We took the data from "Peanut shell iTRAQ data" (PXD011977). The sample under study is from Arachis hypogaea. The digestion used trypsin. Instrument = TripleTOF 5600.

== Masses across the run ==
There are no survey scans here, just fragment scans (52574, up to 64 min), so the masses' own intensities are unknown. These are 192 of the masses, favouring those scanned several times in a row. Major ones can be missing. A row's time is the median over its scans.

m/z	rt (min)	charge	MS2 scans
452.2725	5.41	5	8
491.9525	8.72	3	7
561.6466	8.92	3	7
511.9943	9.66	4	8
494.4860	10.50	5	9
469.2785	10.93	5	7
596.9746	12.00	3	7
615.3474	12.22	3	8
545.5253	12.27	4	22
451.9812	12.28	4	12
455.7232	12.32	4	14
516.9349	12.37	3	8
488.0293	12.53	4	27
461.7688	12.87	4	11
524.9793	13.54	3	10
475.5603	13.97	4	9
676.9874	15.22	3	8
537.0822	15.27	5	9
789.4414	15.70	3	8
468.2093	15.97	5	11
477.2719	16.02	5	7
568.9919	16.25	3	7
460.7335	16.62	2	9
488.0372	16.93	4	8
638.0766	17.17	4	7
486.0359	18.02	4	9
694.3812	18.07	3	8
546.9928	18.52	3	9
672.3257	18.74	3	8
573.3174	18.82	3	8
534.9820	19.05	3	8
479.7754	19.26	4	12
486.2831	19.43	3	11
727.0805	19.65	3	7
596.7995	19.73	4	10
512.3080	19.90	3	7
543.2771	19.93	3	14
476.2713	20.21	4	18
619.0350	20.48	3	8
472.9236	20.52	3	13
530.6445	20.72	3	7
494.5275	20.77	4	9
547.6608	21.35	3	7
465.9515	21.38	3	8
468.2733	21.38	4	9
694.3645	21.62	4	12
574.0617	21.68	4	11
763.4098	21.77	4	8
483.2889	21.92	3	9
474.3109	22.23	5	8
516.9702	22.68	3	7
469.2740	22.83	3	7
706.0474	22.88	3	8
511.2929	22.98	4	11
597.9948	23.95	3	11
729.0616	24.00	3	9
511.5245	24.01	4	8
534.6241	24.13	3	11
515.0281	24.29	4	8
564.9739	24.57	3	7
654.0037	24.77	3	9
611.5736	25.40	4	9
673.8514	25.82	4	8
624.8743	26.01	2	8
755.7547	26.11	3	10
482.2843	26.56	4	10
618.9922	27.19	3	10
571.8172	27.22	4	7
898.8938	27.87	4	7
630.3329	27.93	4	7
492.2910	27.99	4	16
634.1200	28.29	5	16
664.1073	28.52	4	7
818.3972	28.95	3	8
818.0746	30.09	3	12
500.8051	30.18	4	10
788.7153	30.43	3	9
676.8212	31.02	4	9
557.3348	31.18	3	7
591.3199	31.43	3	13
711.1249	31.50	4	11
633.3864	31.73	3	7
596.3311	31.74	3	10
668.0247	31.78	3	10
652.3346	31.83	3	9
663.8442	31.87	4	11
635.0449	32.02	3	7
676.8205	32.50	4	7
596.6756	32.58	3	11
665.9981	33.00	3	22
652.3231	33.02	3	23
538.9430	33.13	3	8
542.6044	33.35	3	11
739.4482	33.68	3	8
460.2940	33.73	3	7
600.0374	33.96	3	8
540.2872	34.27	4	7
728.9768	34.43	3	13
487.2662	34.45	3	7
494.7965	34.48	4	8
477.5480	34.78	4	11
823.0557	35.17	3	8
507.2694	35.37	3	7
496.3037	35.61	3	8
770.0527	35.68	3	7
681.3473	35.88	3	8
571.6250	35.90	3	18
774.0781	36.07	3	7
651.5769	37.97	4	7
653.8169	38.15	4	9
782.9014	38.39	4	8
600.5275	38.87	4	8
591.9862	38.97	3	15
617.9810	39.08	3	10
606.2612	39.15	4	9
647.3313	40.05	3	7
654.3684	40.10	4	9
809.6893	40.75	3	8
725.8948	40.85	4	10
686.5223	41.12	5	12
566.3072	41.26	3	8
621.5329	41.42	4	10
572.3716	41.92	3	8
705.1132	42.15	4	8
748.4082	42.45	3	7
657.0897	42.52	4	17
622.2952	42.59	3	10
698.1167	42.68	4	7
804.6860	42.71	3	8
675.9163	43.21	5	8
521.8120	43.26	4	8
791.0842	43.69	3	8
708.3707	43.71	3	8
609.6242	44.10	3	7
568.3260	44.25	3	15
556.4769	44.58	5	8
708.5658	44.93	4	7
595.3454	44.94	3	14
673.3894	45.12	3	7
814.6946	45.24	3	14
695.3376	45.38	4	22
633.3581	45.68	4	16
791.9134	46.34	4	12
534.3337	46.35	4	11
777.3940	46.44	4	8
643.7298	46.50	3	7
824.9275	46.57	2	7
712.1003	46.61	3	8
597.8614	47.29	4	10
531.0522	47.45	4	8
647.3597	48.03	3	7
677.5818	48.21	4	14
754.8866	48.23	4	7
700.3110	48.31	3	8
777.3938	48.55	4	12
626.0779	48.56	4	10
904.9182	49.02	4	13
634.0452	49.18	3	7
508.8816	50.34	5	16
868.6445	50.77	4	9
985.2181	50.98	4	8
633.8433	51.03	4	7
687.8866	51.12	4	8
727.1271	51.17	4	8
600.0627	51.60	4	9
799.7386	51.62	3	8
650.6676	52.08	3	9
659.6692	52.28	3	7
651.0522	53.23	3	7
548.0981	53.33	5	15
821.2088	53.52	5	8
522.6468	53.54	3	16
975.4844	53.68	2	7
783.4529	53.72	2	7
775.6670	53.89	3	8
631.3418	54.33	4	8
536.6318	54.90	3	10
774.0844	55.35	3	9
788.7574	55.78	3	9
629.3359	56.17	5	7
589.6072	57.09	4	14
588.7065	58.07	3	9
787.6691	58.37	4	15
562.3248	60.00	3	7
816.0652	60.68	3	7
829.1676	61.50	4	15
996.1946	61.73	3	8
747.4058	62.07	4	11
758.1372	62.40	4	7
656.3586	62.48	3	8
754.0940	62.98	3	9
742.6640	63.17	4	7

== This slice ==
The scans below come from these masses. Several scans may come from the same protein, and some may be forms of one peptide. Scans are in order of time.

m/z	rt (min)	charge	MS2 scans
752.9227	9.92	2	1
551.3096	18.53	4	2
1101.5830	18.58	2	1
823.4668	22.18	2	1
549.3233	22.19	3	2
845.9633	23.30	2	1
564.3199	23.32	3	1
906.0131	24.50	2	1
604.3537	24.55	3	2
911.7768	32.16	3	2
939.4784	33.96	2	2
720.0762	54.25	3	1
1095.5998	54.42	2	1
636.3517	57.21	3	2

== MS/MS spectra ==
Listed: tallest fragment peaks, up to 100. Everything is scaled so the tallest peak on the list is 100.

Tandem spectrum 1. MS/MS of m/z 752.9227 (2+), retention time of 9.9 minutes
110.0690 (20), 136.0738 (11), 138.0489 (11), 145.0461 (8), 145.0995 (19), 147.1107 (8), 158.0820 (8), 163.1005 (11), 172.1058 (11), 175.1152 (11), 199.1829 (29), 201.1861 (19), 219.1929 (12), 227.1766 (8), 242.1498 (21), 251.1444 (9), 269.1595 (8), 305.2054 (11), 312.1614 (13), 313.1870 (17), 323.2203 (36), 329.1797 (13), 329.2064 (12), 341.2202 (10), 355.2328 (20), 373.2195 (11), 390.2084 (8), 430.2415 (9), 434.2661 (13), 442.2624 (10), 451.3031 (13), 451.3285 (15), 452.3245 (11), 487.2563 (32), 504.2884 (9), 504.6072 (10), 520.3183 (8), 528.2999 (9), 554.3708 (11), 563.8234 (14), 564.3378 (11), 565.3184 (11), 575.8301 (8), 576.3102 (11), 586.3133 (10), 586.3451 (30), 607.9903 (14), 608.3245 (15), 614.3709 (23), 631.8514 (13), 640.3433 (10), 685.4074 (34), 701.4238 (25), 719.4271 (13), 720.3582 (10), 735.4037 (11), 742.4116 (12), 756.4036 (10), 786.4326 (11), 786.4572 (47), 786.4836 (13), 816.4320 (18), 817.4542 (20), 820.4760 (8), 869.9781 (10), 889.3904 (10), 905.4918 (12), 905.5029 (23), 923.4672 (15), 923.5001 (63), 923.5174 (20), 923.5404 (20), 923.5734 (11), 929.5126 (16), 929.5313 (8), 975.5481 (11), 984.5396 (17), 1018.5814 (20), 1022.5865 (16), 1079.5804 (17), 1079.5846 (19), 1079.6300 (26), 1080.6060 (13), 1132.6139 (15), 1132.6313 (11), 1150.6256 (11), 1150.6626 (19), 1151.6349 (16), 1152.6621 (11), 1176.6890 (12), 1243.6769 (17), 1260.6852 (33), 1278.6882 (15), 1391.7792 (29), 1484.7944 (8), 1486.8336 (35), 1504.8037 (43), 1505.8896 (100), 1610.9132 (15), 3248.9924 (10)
Suggested sequence: ILQAGVHTVVGTPGR, secure
From: RNA helicase (Ahy_B09g095296, A0A444XDG9)
Peak assignments: 110.0690 (immonium H), 199.1829 (a2), 227.1766 (b2), 312.1614 (y3-NH3), 313.1870 (internal LQA), 355.2328 (b3), 430.2415 (y4), 487.2563 (y5), 575.8301 (y12++), 685.4074 (y7), 719.4271 (b7), 786.4572 (y8), 820.4760 (b8), 905.4918 (y9-H2O), 923.5001 (y9), 1022.5865 (y10), 1079.5846 (y11), 1132.6139 (y12-H2O), 1150.6256 (y12), 1176.6890 (b12), 1260.6852 (y13-H2O), 1278.6882 (y13), 1391.7792 (y14)

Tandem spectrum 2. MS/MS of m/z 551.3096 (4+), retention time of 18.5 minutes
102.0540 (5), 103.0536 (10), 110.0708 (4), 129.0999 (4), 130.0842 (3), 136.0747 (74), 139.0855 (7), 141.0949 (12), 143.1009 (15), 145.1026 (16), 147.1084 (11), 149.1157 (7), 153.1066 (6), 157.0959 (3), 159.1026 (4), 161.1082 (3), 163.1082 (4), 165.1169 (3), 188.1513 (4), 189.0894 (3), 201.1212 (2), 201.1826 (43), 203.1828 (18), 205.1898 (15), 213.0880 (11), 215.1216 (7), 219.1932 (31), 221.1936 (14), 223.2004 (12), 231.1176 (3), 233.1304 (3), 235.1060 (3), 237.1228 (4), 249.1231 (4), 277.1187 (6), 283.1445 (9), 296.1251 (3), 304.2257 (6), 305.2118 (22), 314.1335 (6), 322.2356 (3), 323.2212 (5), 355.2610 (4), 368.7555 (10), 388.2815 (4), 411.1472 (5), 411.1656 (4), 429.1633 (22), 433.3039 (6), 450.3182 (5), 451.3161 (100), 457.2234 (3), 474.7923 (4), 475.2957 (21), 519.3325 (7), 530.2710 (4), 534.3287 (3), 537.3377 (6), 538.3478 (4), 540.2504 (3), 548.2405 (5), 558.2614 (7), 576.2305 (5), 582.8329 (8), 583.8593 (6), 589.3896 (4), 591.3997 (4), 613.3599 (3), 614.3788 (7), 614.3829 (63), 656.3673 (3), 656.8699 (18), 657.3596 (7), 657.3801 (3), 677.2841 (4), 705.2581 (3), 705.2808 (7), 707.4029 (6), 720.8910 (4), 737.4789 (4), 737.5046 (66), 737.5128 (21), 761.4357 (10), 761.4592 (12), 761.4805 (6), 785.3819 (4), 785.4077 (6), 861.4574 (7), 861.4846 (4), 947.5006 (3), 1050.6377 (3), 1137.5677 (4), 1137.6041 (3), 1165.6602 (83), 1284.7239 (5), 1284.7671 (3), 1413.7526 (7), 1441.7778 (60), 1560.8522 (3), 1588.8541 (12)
Suggested sequence: [iTRAQ8plex]-K[iTRAQ8plex]PDTDFEFYK[iTRAQ8plex], secure
From: 26S proteasome regulatory subunit 6B homolog (Ahy_A01g003134, A0A445ESM3)
Peak assignments: 102.0540 (immonium E), 136.0747 (immonium Y), 213.0880 (internal PD), 249.1231 (internal FE-CO), 277.1187 (internal FE), 296.1251 (internal PDT-H2O), 305.2118 (cleaved tag), 314.1335 (internal PDT), 429.1633 (internal PDTD), 433.3039 (y1-H2O), 451.3161 (y1), 475.2957 (b3++), 576.2305 (internal PDTDF), 614.3829 (y2), 656.8699 (b6++), 737.5128 (b1), 761.4592 (y3), 1050.6377 (b4), 1165.6602 (b5), 1441.7778 (b7), 1560.8522 (a8), 1588.8541 (b8)

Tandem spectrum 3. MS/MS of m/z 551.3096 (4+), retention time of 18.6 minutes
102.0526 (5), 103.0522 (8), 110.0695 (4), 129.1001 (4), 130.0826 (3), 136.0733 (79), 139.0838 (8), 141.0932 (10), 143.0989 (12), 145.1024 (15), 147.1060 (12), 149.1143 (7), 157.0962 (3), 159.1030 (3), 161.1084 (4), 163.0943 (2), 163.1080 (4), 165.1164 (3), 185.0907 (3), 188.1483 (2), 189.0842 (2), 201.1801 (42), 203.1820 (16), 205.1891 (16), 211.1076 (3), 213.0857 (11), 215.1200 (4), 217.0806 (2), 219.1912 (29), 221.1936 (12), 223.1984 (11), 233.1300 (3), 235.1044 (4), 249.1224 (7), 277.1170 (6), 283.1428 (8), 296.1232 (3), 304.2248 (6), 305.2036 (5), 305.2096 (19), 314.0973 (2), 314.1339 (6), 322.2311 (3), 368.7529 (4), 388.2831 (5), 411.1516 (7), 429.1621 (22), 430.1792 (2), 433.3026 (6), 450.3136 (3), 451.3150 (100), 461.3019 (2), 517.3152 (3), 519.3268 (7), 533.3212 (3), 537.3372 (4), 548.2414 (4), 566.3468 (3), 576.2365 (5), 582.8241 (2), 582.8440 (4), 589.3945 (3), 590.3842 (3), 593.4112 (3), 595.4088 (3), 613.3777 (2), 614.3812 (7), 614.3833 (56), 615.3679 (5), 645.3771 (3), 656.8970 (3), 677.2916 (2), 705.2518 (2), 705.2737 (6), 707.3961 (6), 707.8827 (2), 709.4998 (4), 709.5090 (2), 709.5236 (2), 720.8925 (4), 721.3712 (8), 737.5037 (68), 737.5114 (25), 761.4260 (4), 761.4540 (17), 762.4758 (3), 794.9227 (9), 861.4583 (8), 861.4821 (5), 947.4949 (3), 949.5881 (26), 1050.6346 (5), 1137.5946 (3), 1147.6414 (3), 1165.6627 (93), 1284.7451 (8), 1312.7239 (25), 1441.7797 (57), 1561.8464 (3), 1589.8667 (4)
The same precursor as scan 2 and at about the same time. Recurring here: that scan's b1, b4, b5, b7, y1, y2 and y3.
Suggested sequence: [iTRAQ8plex]-K[iTRAQ8plex]PDTDFEFYK[iTRAQ8plex], secure
From: 26S proteasome regulatory subunit 6B homolog (Ahy_A01g003134, A0A445ESM3)
Peak assignments: 136.0733 (immonium Y), 185.0907 (internal PD-CO), 189.0842 (internal DT-CO), 213.0857 (internal PD), 217.0806 (internal DT), 249.1224 (internal FE-CO), 277.1170 (internal FE), 296.1232 (internal PDT-H2O), 305.2096 (cleaved tag), 314.1339 (internal PDT), 429.1621 (internal PDTD), 433.3026 (y1-H2O), 451.3150 (y1), 517.3152 (b4-NH3++), 614.3812 (y2), 705.2737 (internal PDTDFE), 709.5236 (a1), 737.5114 (b1), 761.4540 (y3), 794.9227 (b8++), 949.5881 (b3), 1050.6346 (b4), 1147.6414 (b5-H2O), 1165.6627 (b5), 1312.7239 (b6), 1441.7797 (b7)

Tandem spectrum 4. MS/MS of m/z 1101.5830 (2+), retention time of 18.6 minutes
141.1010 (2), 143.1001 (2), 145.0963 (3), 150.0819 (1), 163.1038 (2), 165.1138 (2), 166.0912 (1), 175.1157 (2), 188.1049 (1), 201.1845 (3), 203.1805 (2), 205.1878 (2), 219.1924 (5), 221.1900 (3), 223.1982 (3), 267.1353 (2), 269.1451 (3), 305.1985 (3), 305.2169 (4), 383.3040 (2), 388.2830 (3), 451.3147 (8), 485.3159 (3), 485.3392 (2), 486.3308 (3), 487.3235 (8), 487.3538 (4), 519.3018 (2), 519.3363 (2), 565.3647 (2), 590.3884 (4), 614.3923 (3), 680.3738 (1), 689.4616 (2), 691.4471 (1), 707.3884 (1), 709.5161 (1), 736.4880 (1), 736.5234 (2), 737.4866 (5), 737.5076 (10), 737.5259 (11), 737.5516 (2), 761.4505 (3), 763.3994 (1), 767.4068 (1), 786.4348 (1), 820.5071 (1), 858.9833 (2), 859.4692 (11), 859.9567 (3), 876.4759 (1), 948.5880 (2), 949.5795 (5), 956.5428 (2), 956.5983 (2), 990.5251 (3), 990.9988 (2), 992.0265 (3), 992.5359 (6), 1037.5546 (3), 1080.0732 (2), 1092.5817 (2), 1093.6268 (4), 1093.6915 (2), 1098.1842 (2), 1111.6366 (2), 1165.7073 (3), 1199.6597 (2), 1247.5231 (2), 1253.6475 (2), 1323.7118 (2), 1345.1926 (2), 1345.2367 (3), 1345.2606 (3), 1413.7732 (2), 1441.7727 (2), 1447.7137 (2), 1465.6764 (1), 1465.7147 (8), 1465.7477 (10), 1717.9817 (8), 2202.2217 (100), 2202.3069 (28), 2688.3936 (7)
The same neutral mass as scan 2, in a different charge state and at about the same time. Shared peaks include that scan's b1, b7, y1, y2 and y3.
Suggested sequence: [iTRAQ8plex]-K[iTRAQ8plex]PDTDFEFYK[iTRAQ8plex], probable
From: 26S proteasome regulatory subunit 6B homolog (Ahy_A01g003134, A0A445ESM3)
Peak assignments: 451.3147 (y1), 614.3923 (y2), 709.5161 (a1), 737.5076 (b1), 761.4505 (y3), 876.4759 (b9++), 949.5795 (b3), 1037.5546 (y5), 1253.6475 (y7), 1413.7732 (a7), 1441.7727 (b7), 1447.7137 (y9-H2O), 1465.7147 (y9), 2202.2217 (parent)

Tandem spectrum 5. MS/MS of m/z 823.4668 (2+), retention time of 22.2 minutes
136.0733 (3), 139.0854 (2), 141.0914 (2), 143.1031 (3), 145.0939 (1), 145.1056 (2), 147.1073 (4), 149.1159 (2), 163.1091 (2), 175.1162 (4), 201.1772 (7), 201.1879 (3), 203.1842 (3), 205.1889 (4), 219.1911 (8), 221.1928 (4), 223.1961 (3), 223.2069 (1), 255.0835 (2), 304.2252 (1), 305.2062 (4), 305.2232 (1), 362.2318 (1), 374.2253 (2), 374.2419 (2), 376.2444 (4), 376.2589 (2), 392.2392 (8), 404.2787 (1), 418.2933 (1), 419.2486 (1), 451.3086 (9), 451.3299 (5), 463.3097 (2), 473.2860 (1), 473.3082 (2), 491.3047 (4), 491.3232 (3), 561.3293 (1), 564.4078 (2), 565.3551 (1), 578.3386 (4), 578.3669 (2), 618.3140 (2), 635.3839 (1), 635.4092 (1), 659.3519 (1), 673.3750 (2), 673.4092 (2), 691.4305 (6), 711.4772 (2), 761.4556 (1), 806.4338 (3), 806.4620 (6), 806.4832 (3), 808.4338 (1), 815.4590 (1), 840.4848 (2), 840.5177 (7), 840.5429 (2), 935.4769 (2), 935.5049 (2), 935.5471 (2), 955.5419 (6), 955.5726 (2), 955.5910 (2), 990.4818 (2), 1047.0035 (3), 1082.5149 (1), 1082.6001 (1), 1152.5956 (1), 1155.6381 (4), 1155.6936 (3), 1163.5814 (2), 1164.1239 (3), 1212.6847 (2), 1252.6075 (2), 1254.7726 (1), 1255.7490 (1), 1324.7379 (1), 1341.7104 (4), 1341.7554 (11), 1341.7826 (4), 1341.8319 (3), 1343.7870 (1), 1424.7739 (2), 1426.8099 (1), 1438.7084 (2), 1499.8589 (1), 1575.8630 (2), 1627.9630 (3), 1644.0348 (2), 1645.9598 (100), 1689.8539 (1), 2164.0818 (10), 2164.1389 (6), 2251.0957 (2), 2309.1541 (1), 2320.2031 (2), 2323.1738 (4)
Suggested sequence: [iTRAQ8plex]-ATTIDEFLK[iTRAQ8plex], probable
From: Uncharacterized protein (Ahy_B06g082787, A0A444YNX1)
Peak assignments: 376.2444 (b1), 564.4078 (y2), 578.3386 (b3), 673.4092 (b4-H2O), 691.4305 (b4), 711.4772 (y3), 806.4620 (b5), 840.5177 (y4), 935.5049 (b6), 955.5419 (y5)

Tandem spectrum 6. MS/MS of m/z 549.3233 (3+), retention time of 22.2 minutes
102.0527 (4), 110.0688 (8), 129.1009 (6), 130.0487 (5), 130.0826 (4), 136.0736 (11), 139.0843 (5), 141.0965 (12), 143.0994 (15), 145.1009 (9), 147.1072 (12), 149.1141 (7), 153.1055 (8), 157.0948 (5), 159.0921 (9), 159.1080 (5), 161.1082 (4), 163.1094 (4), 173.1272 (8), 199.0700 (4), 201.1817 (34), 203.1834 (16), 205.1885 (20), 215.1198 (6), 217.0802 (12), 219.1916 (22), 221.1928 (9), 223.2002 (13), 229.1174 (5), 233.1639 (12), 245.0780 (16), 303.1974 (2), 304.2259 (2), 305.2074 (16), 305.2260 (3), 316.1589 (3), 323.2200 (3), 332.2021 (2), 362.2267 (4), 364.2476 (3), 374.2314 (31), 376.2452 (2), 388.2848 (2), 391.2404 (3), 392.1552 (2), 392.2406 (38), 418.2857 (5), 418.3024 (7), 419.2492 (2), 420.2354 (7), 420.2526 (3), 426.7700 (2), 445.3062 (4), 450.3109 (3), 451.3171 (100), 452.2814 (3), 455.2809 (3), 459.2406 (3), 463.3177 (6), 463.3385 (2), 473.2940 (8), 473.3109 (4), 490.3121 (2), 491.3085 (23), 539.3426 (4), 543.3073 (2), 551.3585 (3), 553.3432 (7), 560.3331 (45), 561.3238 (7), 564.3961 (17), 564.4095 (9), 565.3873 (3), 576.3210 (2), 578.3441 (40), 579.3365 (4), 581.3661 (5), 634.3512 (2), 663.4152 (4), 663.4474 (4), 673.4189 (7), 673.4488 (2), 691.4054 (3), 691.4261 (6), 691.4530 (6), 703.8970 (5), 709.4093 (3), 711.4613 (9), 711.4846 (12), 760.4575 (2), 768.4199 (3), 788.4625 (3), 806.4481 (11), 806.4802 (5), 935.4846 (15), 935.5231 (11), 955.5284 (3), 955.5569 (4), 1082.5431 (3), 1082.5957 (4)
The same neutral mass as scan 5, at another charge and at about the same time. The peaks in common include scan 5's b1, b3, b4, b5, b6, y2, y3 and y5.
Suggested sequence: [iTRAQ8plex]-ATTIDEFLK[iTRAQ8plex], uncertain; [iTRAQ8plex]-SVSINEFLK[iTRAQ8plex] with an M+1 precursor, outside chance
From: Uncharacterized protein (Ahy_B06g082787, A0A444YNX1), if the peptide is right
Peak assignments (best match): 102.0527 (immonium E), 305.2074 (cleaved tag), 376.2452 (b1), 451.3171 (y1), 543.3073 (parent-H2O+++), 560.3331 (b3-H2O), 564.3961 (y2), 576.3210 (y7-H2O++), 578.3441 (b3), 673.4189 (b4-H2O), 691.4261 (b4), 711.4613 (y3), 806.4481 (b5), 935.4846 (b6), 955.5284 (y5), 1082.5431 (b7)

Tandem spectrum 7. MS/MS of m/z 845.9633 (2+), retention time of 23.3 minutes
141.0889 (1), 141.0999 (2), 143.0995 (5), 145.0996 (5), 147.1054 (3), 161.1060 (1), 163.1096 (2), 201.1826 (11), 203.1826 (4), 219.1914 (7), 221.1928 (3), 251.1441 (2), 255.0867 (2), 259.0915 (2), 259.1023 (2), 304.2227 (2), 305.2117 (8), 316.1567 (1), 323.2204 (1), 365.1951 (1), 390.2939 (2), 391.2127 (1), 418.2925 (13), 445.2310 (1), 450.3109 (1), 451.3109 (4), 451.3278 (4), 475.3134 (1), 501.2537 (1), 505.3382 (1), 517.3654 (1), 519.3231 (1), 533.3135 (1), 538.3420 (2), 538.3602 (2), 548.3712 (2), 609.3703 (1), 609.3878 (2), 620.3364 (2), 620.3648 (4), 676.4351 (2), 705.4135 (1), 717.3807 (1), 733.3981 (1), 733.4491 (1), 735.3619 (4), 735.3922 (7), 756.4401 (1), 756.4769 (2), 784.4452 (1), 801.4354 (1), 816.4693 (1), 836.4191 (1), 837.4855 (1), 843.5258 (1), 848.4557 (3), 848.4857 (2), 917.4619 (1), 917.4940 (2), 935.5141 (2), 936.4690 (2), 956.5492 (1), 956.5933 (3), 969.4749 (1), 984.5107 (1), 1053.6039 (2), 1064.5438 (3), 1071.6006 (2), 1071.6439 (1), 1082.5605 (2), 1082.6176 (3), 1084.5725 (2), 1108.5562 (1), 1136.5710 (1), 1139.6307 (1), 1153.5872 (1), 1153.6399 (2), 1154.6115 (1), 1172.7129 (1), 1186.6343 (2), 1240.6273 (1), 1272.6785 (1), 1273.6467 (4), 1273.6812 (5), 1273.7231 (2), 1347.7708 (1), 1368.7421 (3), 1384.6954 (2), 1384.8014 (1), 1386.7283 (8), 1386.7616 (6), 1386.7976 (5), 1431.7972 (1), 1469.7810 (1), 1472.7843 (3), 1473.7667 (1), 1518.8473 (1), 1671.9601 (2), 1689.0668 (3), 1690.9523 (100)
Suggested sequence: [iTRAQ8plex]-ISDDLSFASK[iTRAQ8plex], probable; [iTRAQ8plex]-LSDSFDLASK[iTRAQ8plex], outside chance
From: Nicastrin (Ahy_A03g011286, A0A445DQA6)
Peak assignments (best match): 305.2117 (cleaved tag), 390.2939 (a1), 418.2925 (b1), 451.3109 (y1), 505.3382 (b2), 538.3420 (y2), 609.3878 (y3), 620.3648 (b3), 717.3807 (b4-H2O), 735.3922 (b4), 756.4401 (y4), 848.4557 (b5), 917.4940 (b6-H2O), 935.5141 (b6), 956.5492 (y6), 1053.6039 (y7-H2O), 1064.5438 (b7-H2O), 1071.6006 (y7), 1082.5605 (b7), 1153.5872 (b8), 1186.6343 (y8), 1240.6273 (b9), 1273.6467 (y9)

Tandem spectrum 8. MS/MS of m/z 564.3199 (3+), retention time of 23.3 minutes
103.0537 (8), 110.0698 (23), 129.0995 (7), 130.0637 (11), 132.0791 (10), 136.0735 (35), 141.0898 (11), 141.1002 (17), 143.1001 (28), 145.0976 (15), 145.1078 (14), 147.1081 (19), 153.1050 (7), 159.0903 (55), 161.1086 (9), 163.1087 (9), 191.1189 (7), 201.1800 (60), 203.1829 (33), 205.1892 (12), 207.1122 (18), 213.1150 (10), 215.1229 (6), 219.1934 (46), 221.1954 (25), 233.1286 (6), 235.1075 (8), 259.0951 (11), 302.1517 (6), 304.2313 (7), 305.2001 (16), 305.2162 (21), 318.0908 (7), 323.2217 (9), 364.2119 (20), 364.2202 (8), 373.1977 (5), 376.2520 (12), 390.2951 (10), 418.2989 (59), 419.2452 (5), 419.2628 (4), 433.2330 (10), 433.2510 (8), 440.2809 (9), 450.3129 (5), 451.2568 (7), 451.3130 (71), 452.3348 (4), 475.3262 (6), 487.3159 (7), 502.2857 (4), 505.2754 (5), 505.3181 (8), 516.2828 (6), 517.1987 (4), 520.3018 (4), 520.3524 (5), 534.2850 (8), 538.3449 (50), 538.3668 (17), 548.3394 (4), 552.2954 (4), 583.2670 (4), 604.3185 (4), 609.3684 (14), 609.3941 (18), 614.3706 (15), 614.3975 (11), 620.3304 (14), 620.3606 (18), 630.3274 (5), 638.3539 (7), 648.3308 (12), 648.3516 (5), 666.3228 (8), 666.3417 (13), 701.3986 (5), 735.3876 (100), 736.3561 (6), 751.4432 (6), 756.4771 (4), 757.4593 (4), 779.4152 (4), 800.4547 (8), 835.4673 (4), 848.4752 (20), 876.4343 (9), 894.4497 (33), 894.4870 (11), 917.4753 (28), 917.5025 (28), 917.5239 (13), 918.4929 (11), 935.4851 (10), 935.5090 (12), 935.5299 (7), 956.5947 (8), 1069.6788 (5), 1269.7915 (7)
Same neutral mass as scan 7, at another charge and at about the same time. Recurring here: scan 7's b1, b3, b4, b5, b6, y1, y2 and y3.
Suggested sequence: [iTRAQ8plex]-ISDDLSFASK[iTRAQ8plex], secure
From: Nicastrin (Ahy_A03g011286, A0A445DQA6)
Peak assignments: 305.2001 (y3++), 305.2162 (cleaved tag), 418.2989 (b1), 451.3130 (y1), 487.3159 (b2-H2O), 520.3524 (y2-H2O), 538.3449 (y2), 609.3941 (y3), 620.3606 (b3), 735.3876 (b4), 848.4752 (b5), 917.5025 (b6-H2O), 935.5090 (b6), 956.5947 (y6)

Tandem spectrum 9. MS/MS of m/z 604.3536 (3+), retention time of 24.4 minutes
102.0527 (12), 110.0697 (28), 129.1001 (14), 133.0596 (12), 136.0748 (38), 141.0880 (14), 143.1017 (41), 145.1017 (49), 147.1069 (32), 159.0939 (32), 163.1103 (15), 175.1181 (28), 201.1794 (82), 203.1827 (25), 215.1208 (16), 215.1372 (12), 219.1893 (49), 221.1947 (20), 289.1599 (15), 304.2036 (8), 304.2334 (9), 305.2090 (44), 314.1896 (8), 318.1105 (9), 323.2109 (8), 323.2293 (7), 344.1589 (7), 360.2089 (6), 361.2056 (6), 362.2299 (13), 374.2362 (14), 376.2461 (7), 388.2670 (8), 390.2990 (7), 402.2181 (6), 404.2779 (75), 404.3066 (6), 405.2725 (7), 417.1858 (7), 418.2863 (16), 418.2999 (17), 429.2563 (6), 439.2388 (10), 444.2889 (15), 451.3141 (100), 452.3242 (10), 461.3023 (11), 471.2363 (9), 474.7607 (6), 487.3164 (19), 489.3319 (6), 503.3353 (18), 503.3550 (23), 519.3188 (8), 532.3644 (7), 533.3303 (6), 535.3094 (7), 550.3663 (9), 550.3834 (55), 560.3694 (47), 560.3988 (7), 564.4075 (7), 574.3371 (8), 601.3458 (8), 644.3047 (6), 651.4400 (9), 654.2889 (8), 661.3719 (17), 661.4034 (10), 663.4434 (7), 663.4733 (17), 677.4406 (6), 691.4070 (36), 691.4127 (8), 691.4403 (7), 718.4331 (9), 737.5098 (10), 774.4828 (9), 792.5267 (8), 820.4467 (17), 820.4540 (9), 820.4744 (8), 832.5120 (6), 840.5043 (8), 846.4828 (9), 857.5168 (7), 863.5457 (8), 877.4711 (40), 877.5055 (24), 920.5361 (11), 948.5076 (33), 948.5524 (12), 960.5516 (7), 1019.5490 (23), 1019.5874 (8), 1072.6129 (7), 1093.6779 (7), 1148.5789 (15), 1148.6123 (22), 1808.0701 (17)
Suggested sequence: [iTRAQ8plex]-VVGMEGAAEIVK[iTRAQ8plex], secure
From: Insulin-degrading enzyme-like 1, peroxisomal (Ahy_B06g080261, A0A444YHM6)
Peak assignments: 305.2090 (cleaved tag), 318.1105 (internal GME), 404.2779 (b1), 451.3141 (y1), 503.3550 (b2), 550.3834 (y2), 560.3694 (b3), 663.4733 (y3), 691.4127 (b4), 792.5267 (y4), 820.4540 (b5), 863.5457 (y5), 877.4711 (b6), 948.5076 (b7), 1019.5490 (b8), 1148.5789 (b9)

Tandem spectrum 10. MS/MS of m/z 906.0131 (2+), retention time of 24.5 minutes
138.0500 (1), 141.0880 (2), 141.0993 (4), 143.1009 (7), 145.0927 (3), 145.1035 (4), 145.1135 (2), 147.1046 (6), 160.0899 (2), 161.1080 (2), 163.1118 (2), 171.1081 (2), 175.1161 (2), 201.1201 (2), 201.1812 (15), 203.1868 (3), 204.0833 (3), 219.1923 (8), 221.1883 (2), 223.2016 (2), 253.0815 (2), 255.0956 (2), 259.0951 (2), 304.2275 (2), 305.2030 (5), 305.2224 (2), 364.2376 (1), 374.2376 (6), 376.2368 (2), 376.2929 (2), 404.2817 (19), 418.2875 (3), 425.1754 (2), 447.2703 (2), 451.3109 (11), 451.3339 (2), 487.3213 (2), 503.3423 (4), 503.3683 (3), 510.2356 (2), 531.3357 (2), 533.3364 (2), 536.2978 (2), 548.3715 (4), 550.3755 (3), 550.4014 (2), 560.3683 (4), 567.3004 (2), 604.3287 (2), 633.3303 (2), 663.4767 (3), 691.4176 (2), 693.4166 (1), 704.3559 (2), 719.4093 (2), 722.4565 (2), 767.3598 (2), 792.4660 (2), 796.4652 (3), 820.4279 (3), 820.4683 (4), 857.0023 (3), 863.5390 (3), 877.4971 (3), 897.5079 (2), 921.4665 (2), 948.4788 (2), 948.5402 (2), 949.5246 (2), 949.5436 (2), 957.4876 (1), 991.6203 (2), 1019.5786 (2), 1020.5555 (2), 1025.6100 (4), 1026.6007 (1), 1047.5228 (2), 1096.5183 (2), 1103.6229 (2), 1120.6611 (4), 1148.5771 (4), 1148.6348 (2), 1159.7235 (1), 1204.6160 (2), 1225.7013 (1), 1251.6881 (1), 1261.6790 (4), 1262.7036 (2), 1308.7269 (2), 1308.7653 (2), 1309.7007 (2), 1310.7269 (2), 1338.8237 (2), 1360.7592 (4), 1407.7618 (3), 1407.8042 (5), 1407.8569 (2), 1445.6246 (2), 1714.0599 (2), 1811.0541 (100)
The same neutral mass as scan 9, in a different charge state and at about the same time. The peaks in common include that scan's b2, b3, b4, b5, b9, y1, y3 and y5.
Suggested sequence: [iTRAQ8plex]-VVGMEGAAEIVK[iTRAQ8plex], secure
From: Insulin-degrading enzyme-like 1, peroxisomal (Ahy_B06g080261, A0A444YHM6)
Peak assignments: 376.2929 (a1), 404.2817 (b1), 451.3109 (y1), 503.3423 (b2), 560.3683 (b3), 663.4767 (y3), 691.4176 (b4), 792.4660 (a5), 820.4683 (b5), 863.5390 (y5), 897.5079 (parent-NH3++), 991.6203 (y7), 1103.6229 (y8-NH3), 1120.6611 (y8), 1148.5771 (b9), 1251.6881 (y9), 1261.6790 (b10), 1308.7269 (y10), 1360.7592 (b11), 1407.7618 (y11), 1811.0541 (parent)

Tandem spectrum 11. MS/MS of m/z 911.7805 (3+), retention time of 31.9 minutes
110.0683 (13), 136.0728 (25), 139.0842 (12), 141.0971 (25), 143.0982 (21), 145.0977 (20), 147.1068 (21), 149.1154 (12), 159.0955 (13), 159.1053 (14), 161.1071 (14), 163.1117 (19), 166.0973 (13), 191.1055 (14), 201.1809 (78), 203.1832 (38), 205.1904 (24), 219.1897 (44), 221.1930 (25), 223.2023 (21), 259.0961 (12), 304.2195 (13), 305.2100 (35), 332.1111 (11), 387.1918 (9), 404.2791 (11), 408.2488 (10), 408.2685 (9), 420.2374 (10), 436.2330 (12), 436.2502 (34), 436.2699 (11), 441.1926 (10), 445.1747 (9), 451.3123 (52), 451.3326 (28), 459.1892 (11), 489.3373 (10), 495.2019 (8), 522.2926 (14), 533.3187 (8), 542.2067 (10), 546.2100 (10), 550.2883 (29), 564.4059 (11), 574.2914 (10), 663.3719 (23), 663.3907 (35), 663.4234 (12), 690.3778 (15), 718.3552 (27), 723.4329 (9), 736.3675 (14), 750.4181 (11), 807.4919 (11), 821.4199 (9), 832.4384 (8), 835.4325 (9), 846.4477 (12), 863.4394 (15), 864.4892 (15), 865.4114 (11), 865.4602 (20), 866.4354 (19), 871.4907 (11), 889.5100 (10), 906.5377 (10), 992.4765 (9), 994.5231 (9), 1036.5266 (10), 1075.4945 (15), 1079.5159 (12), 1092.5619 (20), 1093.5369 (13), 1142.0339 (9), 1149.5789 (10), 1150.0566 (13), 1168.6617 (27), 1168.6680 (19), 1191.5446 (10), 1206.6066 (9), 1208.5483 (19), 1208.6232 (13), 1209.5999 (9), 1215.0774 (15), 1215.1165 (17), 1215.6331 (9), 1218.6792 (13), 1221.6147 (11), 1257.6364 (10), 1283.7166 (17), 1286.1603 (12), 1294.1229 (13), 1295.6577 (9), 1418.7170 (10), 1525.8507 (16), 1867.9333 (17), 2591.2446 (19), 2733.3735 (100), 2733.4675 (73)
Suggested sequence: [iTRAQ8plex]-MNLSDEVDLEDYVSRPDK[iTRAQ8plex], secure
From: 26S proteasome regulatory subunit 6B homolog (Ahy_A01g003134, A0A445ESM3)
Peak assignments: 136.0728 (immonium Y), 305.2100 (cleaved tag), 408.2488 (a1), 436.2502 (b1), 451.3123 (y1), 522.2926 (a2), 550.2883 (b2), 663.3719 (b3), 663.3907 (y3), 750.4181 (b4), 889.5100 (y5-NH3), 906.5377 (y5), 992.4765 (y14++), 1075.4945 (b16-H2O++), 1092.5619 (y16++), 1093.5369 (b7), 1142.0339 (b17++), 1149.5789 (y17++), 1168.6617 (y7), 1191.5446 (b8-NH3), 1208.5483 (b8), 2733.3735 (parent)

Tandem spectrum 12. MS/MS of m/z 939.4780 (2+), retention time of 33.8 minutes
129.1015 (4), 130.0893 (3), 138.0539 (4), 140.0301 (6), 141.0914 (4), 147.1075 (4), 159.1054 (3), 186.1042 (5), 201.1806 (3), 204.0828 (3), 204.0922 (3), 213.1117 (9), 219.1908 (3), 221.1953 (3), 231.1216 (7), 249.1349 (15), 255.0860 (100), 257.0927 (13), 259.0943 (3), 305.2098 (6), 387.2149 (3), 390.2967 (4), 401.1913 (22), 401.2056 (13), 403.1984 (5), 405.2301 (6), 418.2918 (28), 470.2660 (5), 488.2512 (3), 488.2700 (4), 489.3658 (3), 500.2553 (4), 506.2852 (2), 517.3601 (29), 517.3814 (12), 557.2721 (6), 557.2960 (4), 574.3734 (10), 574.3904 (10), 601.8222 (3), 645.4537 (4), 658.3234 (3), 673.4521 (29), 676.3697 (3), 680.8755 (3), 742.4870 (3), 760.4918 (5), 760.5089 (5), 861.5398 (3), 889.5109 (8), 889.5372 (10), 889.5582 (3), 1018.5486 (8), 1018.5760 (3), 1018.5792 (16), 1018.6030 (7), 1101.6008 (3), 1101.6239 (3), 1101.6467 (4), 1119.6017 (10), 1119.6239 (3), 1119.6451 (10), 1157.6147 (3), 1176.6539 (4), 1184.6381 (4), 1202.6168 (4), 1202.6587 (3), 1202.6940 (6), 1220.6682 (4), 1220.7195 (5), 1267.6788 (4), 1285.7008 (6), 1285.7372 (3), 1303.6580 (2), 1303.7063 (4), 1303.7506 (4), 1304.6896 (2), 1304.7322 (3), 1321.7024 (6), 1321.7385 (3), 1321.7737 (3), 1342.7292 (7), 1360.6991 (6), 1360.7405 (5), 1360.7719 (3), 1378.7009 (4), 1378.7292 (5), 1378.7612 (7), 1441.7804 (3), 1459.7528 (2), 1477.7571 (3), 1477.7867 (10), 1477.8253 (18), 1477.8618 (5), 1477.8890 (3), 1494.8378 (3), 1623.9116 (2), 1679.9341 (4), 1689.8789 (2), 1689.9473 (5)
Suggested sequence: [iTRAQ8plex]-IRGEQ[Deamidated]Q[Deamidated]RM[Oxidation]GVPER, uncertain
From: Uncharacterized protein (Ahy_A04g020455, A0A445DHS1), if the peptide is right
Peak assignments: 305.2098 (cleaved tag), 390.2967 (a1), 418.2918 (b1), 557.2960 (y5), 574.3904 (b2), 889.5109 (b5), 1018.5486 (b6), 1157.6147 (b7-NH3), 1303.6580 (b8-H2O), 1321.7024 (b8), 1360.6991 (b9-H2O), 1378.7009 (b9), 1459.7528 (b10-H2O), 1477.7867 (b10)

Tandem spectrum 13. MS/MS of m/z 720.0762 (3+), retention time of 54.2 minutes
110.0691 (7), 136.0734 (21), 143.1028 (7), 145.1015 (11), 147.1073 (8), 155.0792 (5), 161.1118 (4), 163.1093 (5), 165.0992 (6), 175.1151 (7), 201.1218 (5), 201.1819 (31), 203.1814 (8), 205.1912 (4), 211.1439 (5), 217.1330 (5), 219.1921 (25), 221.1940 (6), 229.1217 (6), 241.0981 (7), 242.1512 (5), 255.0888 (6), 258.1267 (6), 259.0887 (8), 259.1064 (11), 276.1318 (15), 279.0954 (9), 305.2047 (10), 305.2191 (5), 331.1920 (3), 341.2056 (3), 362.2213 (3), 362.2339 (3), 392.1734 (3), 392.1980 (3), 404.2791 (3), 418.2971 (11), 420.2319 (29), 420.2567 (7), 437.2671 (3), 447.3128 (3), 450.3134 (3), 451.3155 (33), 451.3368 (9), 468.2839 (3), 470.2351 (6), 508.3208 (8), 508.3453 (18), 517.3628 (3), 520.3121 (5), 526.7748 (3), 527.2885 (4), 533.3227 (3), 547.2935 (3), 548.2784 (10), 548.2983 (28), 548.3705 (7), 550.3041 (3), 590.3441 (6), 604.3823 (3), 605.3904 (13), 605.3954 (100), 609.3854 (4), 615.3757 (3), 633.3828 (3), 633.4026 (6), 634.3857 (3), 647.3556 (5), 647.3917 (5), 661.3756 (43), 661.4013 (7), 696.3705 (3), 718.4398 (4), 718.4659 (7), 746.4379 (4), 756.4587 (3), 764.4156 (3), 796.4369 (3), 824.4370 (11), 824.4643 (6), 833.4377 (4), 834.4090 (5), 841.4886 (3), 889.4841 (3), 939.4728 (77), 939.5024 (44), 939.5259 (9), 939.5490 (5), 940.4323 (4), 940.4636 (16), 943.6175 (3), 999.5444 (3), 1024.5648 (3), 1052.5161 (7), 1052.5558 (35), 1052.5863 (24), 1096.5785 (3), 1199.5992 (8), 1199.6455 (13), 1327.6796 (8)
Suggested sequence: [iTRAQ8plex]-DQIYDIFQLLPGK[iTRAQ8plex], secure
From: RNA helicase (Ahy_B09g095296, A0A444XDG9)
Peak assignments: 136.0734 (immonium Y), 420.2319 (b1), 451.3155 (y1), 508.3453 (y2), 520.3121 (a2), 548.2983 (b2), 605.3904 (y3), 633.3828 (a3), 661.3756 (b3), 718.4659 (y4), 824.4370 (b4), 939.4728 (b5), 1024.5648 (a6), 1052.5558 (b6), 1199.6455 (b7), 1327.6796 (b8)

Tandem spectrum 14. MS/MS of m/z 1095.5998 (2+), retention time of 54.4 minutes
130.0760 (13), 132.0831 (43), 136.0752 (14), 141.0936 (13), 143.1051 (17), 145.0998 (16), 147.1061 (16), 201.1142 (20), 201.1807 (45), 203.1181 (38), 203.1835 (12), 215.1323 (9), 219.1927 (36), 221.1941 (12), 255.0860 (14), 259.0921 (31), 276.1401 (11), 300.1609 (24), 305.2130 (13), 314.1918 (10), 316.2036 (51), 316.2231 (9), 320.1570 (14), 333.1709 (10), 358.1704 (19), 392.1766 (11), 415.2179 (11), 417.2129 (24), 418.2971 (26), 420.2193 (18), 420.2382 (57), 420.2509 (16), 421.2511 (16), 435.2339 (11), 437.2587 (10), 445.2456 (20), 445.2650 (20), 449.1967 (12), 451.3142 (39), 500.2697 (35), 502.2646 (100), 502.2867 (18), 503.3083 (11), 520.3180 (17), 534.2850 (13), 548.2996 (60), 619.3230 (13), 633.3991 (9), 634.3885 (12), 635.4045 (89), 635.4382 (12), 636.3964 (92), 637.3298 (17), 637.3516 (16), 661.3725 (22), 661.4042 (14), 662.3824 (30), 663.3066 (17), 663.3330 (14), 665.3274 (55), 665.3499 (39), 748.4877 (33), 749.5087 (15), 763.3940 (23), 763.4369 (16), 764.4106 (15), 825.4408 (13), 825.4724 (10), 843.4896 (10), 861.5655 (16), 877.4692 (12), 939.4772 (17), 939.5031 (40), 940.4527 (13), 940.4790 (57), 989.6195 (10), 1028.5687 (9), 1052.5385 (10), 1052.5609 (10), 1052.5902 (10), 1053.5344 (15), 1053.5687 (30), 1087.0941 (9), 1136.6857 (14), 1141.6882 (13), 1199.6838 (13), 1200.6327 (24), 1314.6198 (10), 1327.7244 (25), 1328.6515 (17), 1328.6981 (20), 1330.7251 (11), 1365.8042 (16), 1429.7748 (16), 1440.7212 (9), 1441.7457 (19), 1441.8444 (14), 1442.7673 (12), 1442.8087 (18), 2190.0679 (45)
Suggested sequence: [iTRAQ8plex]-DQIYDIFQ[Deamidated]LLPSK[iTRAQ8plex] with an M+1 precursor, favoured; [iTRAQ8plex]-DQ[Deamidated]IYDIFQLLPSK[iTRAQ8plex] with an M+1 precursor, outside chance
From: a variant or close relative of RNA helicase (Ahy_B09g095296, A0A444XDG9)
Peak assignments (best match): 136.0752 (immonium Y), 305.2130 (cleaved tag), 420.2382 (b1), 451.3142 (y1), 548.2996 (b2), 633.3991 (a3), 635.4045 (y3), 661.3725 (b3), 748.4877 (y4), 861.5655 (y5), 939.4772 (b5), 940.4790 (b5 iso1), 1052.5609 (b6), 1053.5687 (b6 iso1), 1328.6515 (b8), 1365.8042 (y9), 1441.7457 (b9)

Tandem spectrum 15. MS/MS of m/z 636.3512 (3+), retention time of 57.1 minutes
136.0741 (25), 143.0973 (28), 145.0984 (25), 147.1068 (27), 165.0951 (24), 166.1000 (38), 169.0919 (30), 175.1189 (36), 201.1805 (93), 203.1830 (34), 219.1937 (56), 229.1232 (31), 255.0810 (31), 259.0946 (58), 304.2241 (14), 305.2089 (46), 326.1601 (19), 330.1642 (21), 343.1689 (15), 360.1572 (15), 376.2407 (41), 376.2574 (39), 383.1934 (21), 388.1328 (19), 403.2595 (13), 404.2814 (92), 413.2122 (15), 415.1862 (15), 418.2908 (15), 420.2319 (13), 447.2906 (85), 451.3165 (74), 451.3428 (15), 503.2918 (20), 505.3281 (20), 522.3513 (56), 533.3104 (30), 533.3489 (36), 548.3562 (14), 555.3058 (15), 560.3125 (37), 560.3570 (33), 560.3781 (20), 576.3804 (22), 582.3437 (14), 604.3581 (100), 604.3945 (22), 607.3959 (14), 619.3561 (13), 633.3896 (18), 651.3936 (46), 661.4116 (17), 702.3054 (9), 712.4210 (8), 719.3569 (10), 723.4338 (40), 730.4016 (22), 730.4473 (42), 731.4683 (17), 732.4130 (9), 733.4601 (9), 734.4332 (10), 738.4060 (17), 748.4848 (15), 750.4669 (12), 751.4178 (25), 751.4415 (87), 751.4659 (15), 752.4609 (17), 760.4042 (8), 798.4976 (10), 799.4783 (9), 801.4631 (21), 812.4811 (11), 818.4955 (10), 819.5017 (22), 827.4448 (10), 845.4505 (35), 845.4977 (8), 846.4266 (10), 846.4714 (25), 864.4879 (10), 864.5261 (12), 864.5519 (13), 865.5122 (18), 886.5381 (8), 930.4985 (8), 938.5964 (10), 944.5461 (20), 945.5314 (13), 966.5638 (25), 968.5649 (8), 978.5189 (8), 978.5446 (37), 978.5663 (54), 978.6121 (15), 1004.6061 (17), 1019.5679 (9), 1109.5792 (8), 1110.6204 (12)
Suggested sequence: [iTRAQ8plex]-VEAFLNMFEAK[iTRAQ8plex], secure
From: Insulin-degrading enzyme-like 1, peroxisomal (Ahy_B06g080261, A0A444YHM6)
Peak assignments: 305.2089 (cleaved tag), 404.2814 (b1), 451.3165 (y1), 505.3281 (a2), 522.3513 (y2), 604.3581 (b3), 633.3896 (y3-H2O), 651.3936 (y3), 723.4338 (a4), 751.4178 (b4), 864.5261 (b5), 978.5663 (b6), 1109.5792 (b7)

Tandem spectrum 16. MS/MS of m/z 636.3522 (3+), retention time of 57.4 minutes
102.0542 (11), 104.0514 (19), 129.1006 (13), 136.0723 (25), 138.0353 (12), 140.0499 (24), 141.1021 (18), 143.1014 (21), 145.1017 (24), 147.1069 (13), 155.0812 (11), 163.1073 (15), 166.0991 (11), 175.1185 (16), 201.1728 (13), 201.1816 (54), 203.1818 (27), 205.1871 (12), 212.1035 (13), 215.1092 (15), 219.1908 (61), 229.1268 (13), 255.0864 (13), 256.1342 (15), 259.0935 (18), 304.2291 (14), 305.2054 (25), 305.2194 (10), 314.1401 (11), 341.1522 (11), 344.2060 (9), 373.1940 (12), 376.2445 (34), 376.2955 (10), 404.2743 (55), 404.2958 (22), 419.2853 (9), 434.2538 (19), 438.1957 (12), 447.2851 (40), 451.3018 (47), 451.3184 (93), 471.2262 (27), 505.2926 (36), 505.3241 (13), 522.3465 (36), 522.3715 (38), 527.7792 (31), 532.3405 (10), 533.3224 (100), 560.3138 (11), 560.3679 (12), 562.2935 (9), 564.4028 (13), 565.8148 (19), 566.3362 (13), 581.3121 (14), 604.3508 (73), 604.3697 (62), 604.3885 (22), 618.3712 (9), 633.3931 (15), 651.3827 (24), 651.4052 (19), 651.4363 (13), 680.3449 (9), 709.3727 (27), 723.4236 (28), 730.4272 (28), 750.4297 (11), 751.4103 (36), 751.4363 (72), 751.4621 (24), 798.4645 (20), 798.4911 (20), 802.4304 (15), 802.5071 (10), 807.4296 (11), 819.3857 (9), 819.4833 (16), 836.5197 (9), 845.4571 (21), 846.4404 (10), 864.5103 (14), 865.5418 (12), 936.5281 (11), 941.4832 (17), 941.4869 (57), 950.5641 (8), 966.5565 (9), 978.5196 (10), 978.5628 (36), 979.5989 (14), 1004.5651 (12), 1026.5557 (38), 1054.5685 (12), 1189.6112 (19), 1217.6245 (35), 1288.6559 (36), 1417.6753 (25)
The same precursor as scan 15 and at about the same time. Recurring here: that scan's b1, b3, b5, b6, y1, y2 and y3.
Suggested sequence: [iTRAQ8plex]-VEAFLNMFEAK[iTRAQ8plex], secure
From: Insulin-degrading enzyme-like 1, peroxisomal (Ahy_B06g080261, A0A444YHM6)
Peak assignments: 102.0542 (immonium E), 104.0514 (immonium M), 404.2743 (b1), 451.3184 (y1), 505.3241 (a2), 522.3465 (y2), 533.3224 (b2), 604.3697 (b3), 633.3931 (y3-H2O), 651.4052 (y3), 751.4363 (b4), 798.4645 (y4), 836.5197 (a5), 864.5103 (b5), 950.5641 (a6), 978.5628 (b6)

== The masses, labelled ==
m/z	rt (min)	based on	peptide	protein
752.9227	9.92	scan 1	ILQAGVHTVVGTPGR	RNA helicase (A0A444XDG9)
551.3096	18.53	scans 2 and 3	[iTRAQ8plex]-K[iTRAQ8plex]PDTDFEFYK[iTRAQ8plex]	26S proteasome regulatory subunit 6B homolog (A0A445ESM3)
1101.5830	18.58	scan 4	[iTRAQ8plex]-K[iTRAQ8plex]PDTDFEFYK[iTRAQ8plex]	26S proteasome regulatory subunit 6B homolog (A0A445ESM3)
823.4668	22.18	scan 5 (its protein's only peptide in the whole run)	[iTRAQ8plex]-ATTIDEFLK[iTRAQ8plex]	Uncharacterized protein (A0A444YNX1) (rests on one peptide)
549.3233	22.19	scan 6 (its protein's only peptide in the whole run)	[iTRAQ8plex]-ATTIDEFLK[iTRAQ8plex] (uncertain)	Uncharacterized protein (A0A444YNX1), if the peptide is right (rests on one peptide)
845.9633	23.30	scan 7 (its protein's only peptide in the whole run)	[iTRAQ8plex]-ISDDLSFASK[iTRAQ8plex]	Nicastrin (A0A445DQA6) (rests on one peptide)
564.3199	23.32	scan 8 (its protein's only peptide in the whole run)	[iTRAQ8plex]-ISDDLSFASK[iTRAQ8plex]	Nicastrin (A0A445DQA6) (rests on one peptide)
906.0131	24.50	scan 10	[iTRAQ8plex]-VVGMEGAAEIVK[iTRAQ8plex]	Insulin-degrading enzyme-like 1, peroxisomal (A0A444YHM6)
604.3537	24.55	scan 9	[iTRAQ8plex]-VVGMEGAAEIVK[iTRAQ8plex]	Insulin-degrading enzyme-like 1, peroxisomal (A0A444YHM6)
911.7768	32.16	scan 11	[iTRAQ8plex]-MNLSDEVDLEDYVSRPDK[iTRAQ8plex]	26S proteasome regulatory subunit 6B homolog (A0A445ESM3)
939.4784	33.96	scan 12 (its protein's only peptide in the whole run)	[iTRAQ8plex]-IRGEQ[Deamidated]Q[Deamidated]RM[Oxidation]GVPER (only a guess)	Uncharacterized protein (A0A445DHS1), if the peptide is right (rests on one peptide)
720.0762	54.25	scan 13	[iTRAQ8plex]-DQIYDIFQLLPGK[iTRAQ8plex]	RNA helicase (A0A444XDG9)
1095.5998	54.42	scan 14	[iTRAQ8plex]-DQIYDIFQ[Deamidated]LLPSK[iTRAQ8plex] with an M+1 precursor (uncertain)	a variant or close relative of RNA helicase (A0A444XDG9)
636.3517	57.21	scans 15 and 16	[iTRAQ8plex]-VEAFLNMFEAK[iTRAQ8plex]	Insulin-degrading enzyme-like 1, peroxisomal (A0A444YHM6)

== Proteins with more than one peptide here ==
- Scans 1, 13 and 14: 3 peptides of RNA helicase (Ahy_B09g095296, A0A444XDG9) or of its close relatives.
- Scans 2, 3, 4 and 11: 2 peptides of 26S proteasome regulatory subunit 6B homolog (Ahy_A01g003134, A0A445ESM3). These scans cover residues 356-373 and 413-422 of its 422 residues.
- Scans 9, 10, 15 and 16: 2 peptides of Insulin-degrading enzyme-like 1, peroxisomal (Ahy_B06g080261, A0A444YHM6). These scans cover residues 2-13 and 824-834 of its 965 residues.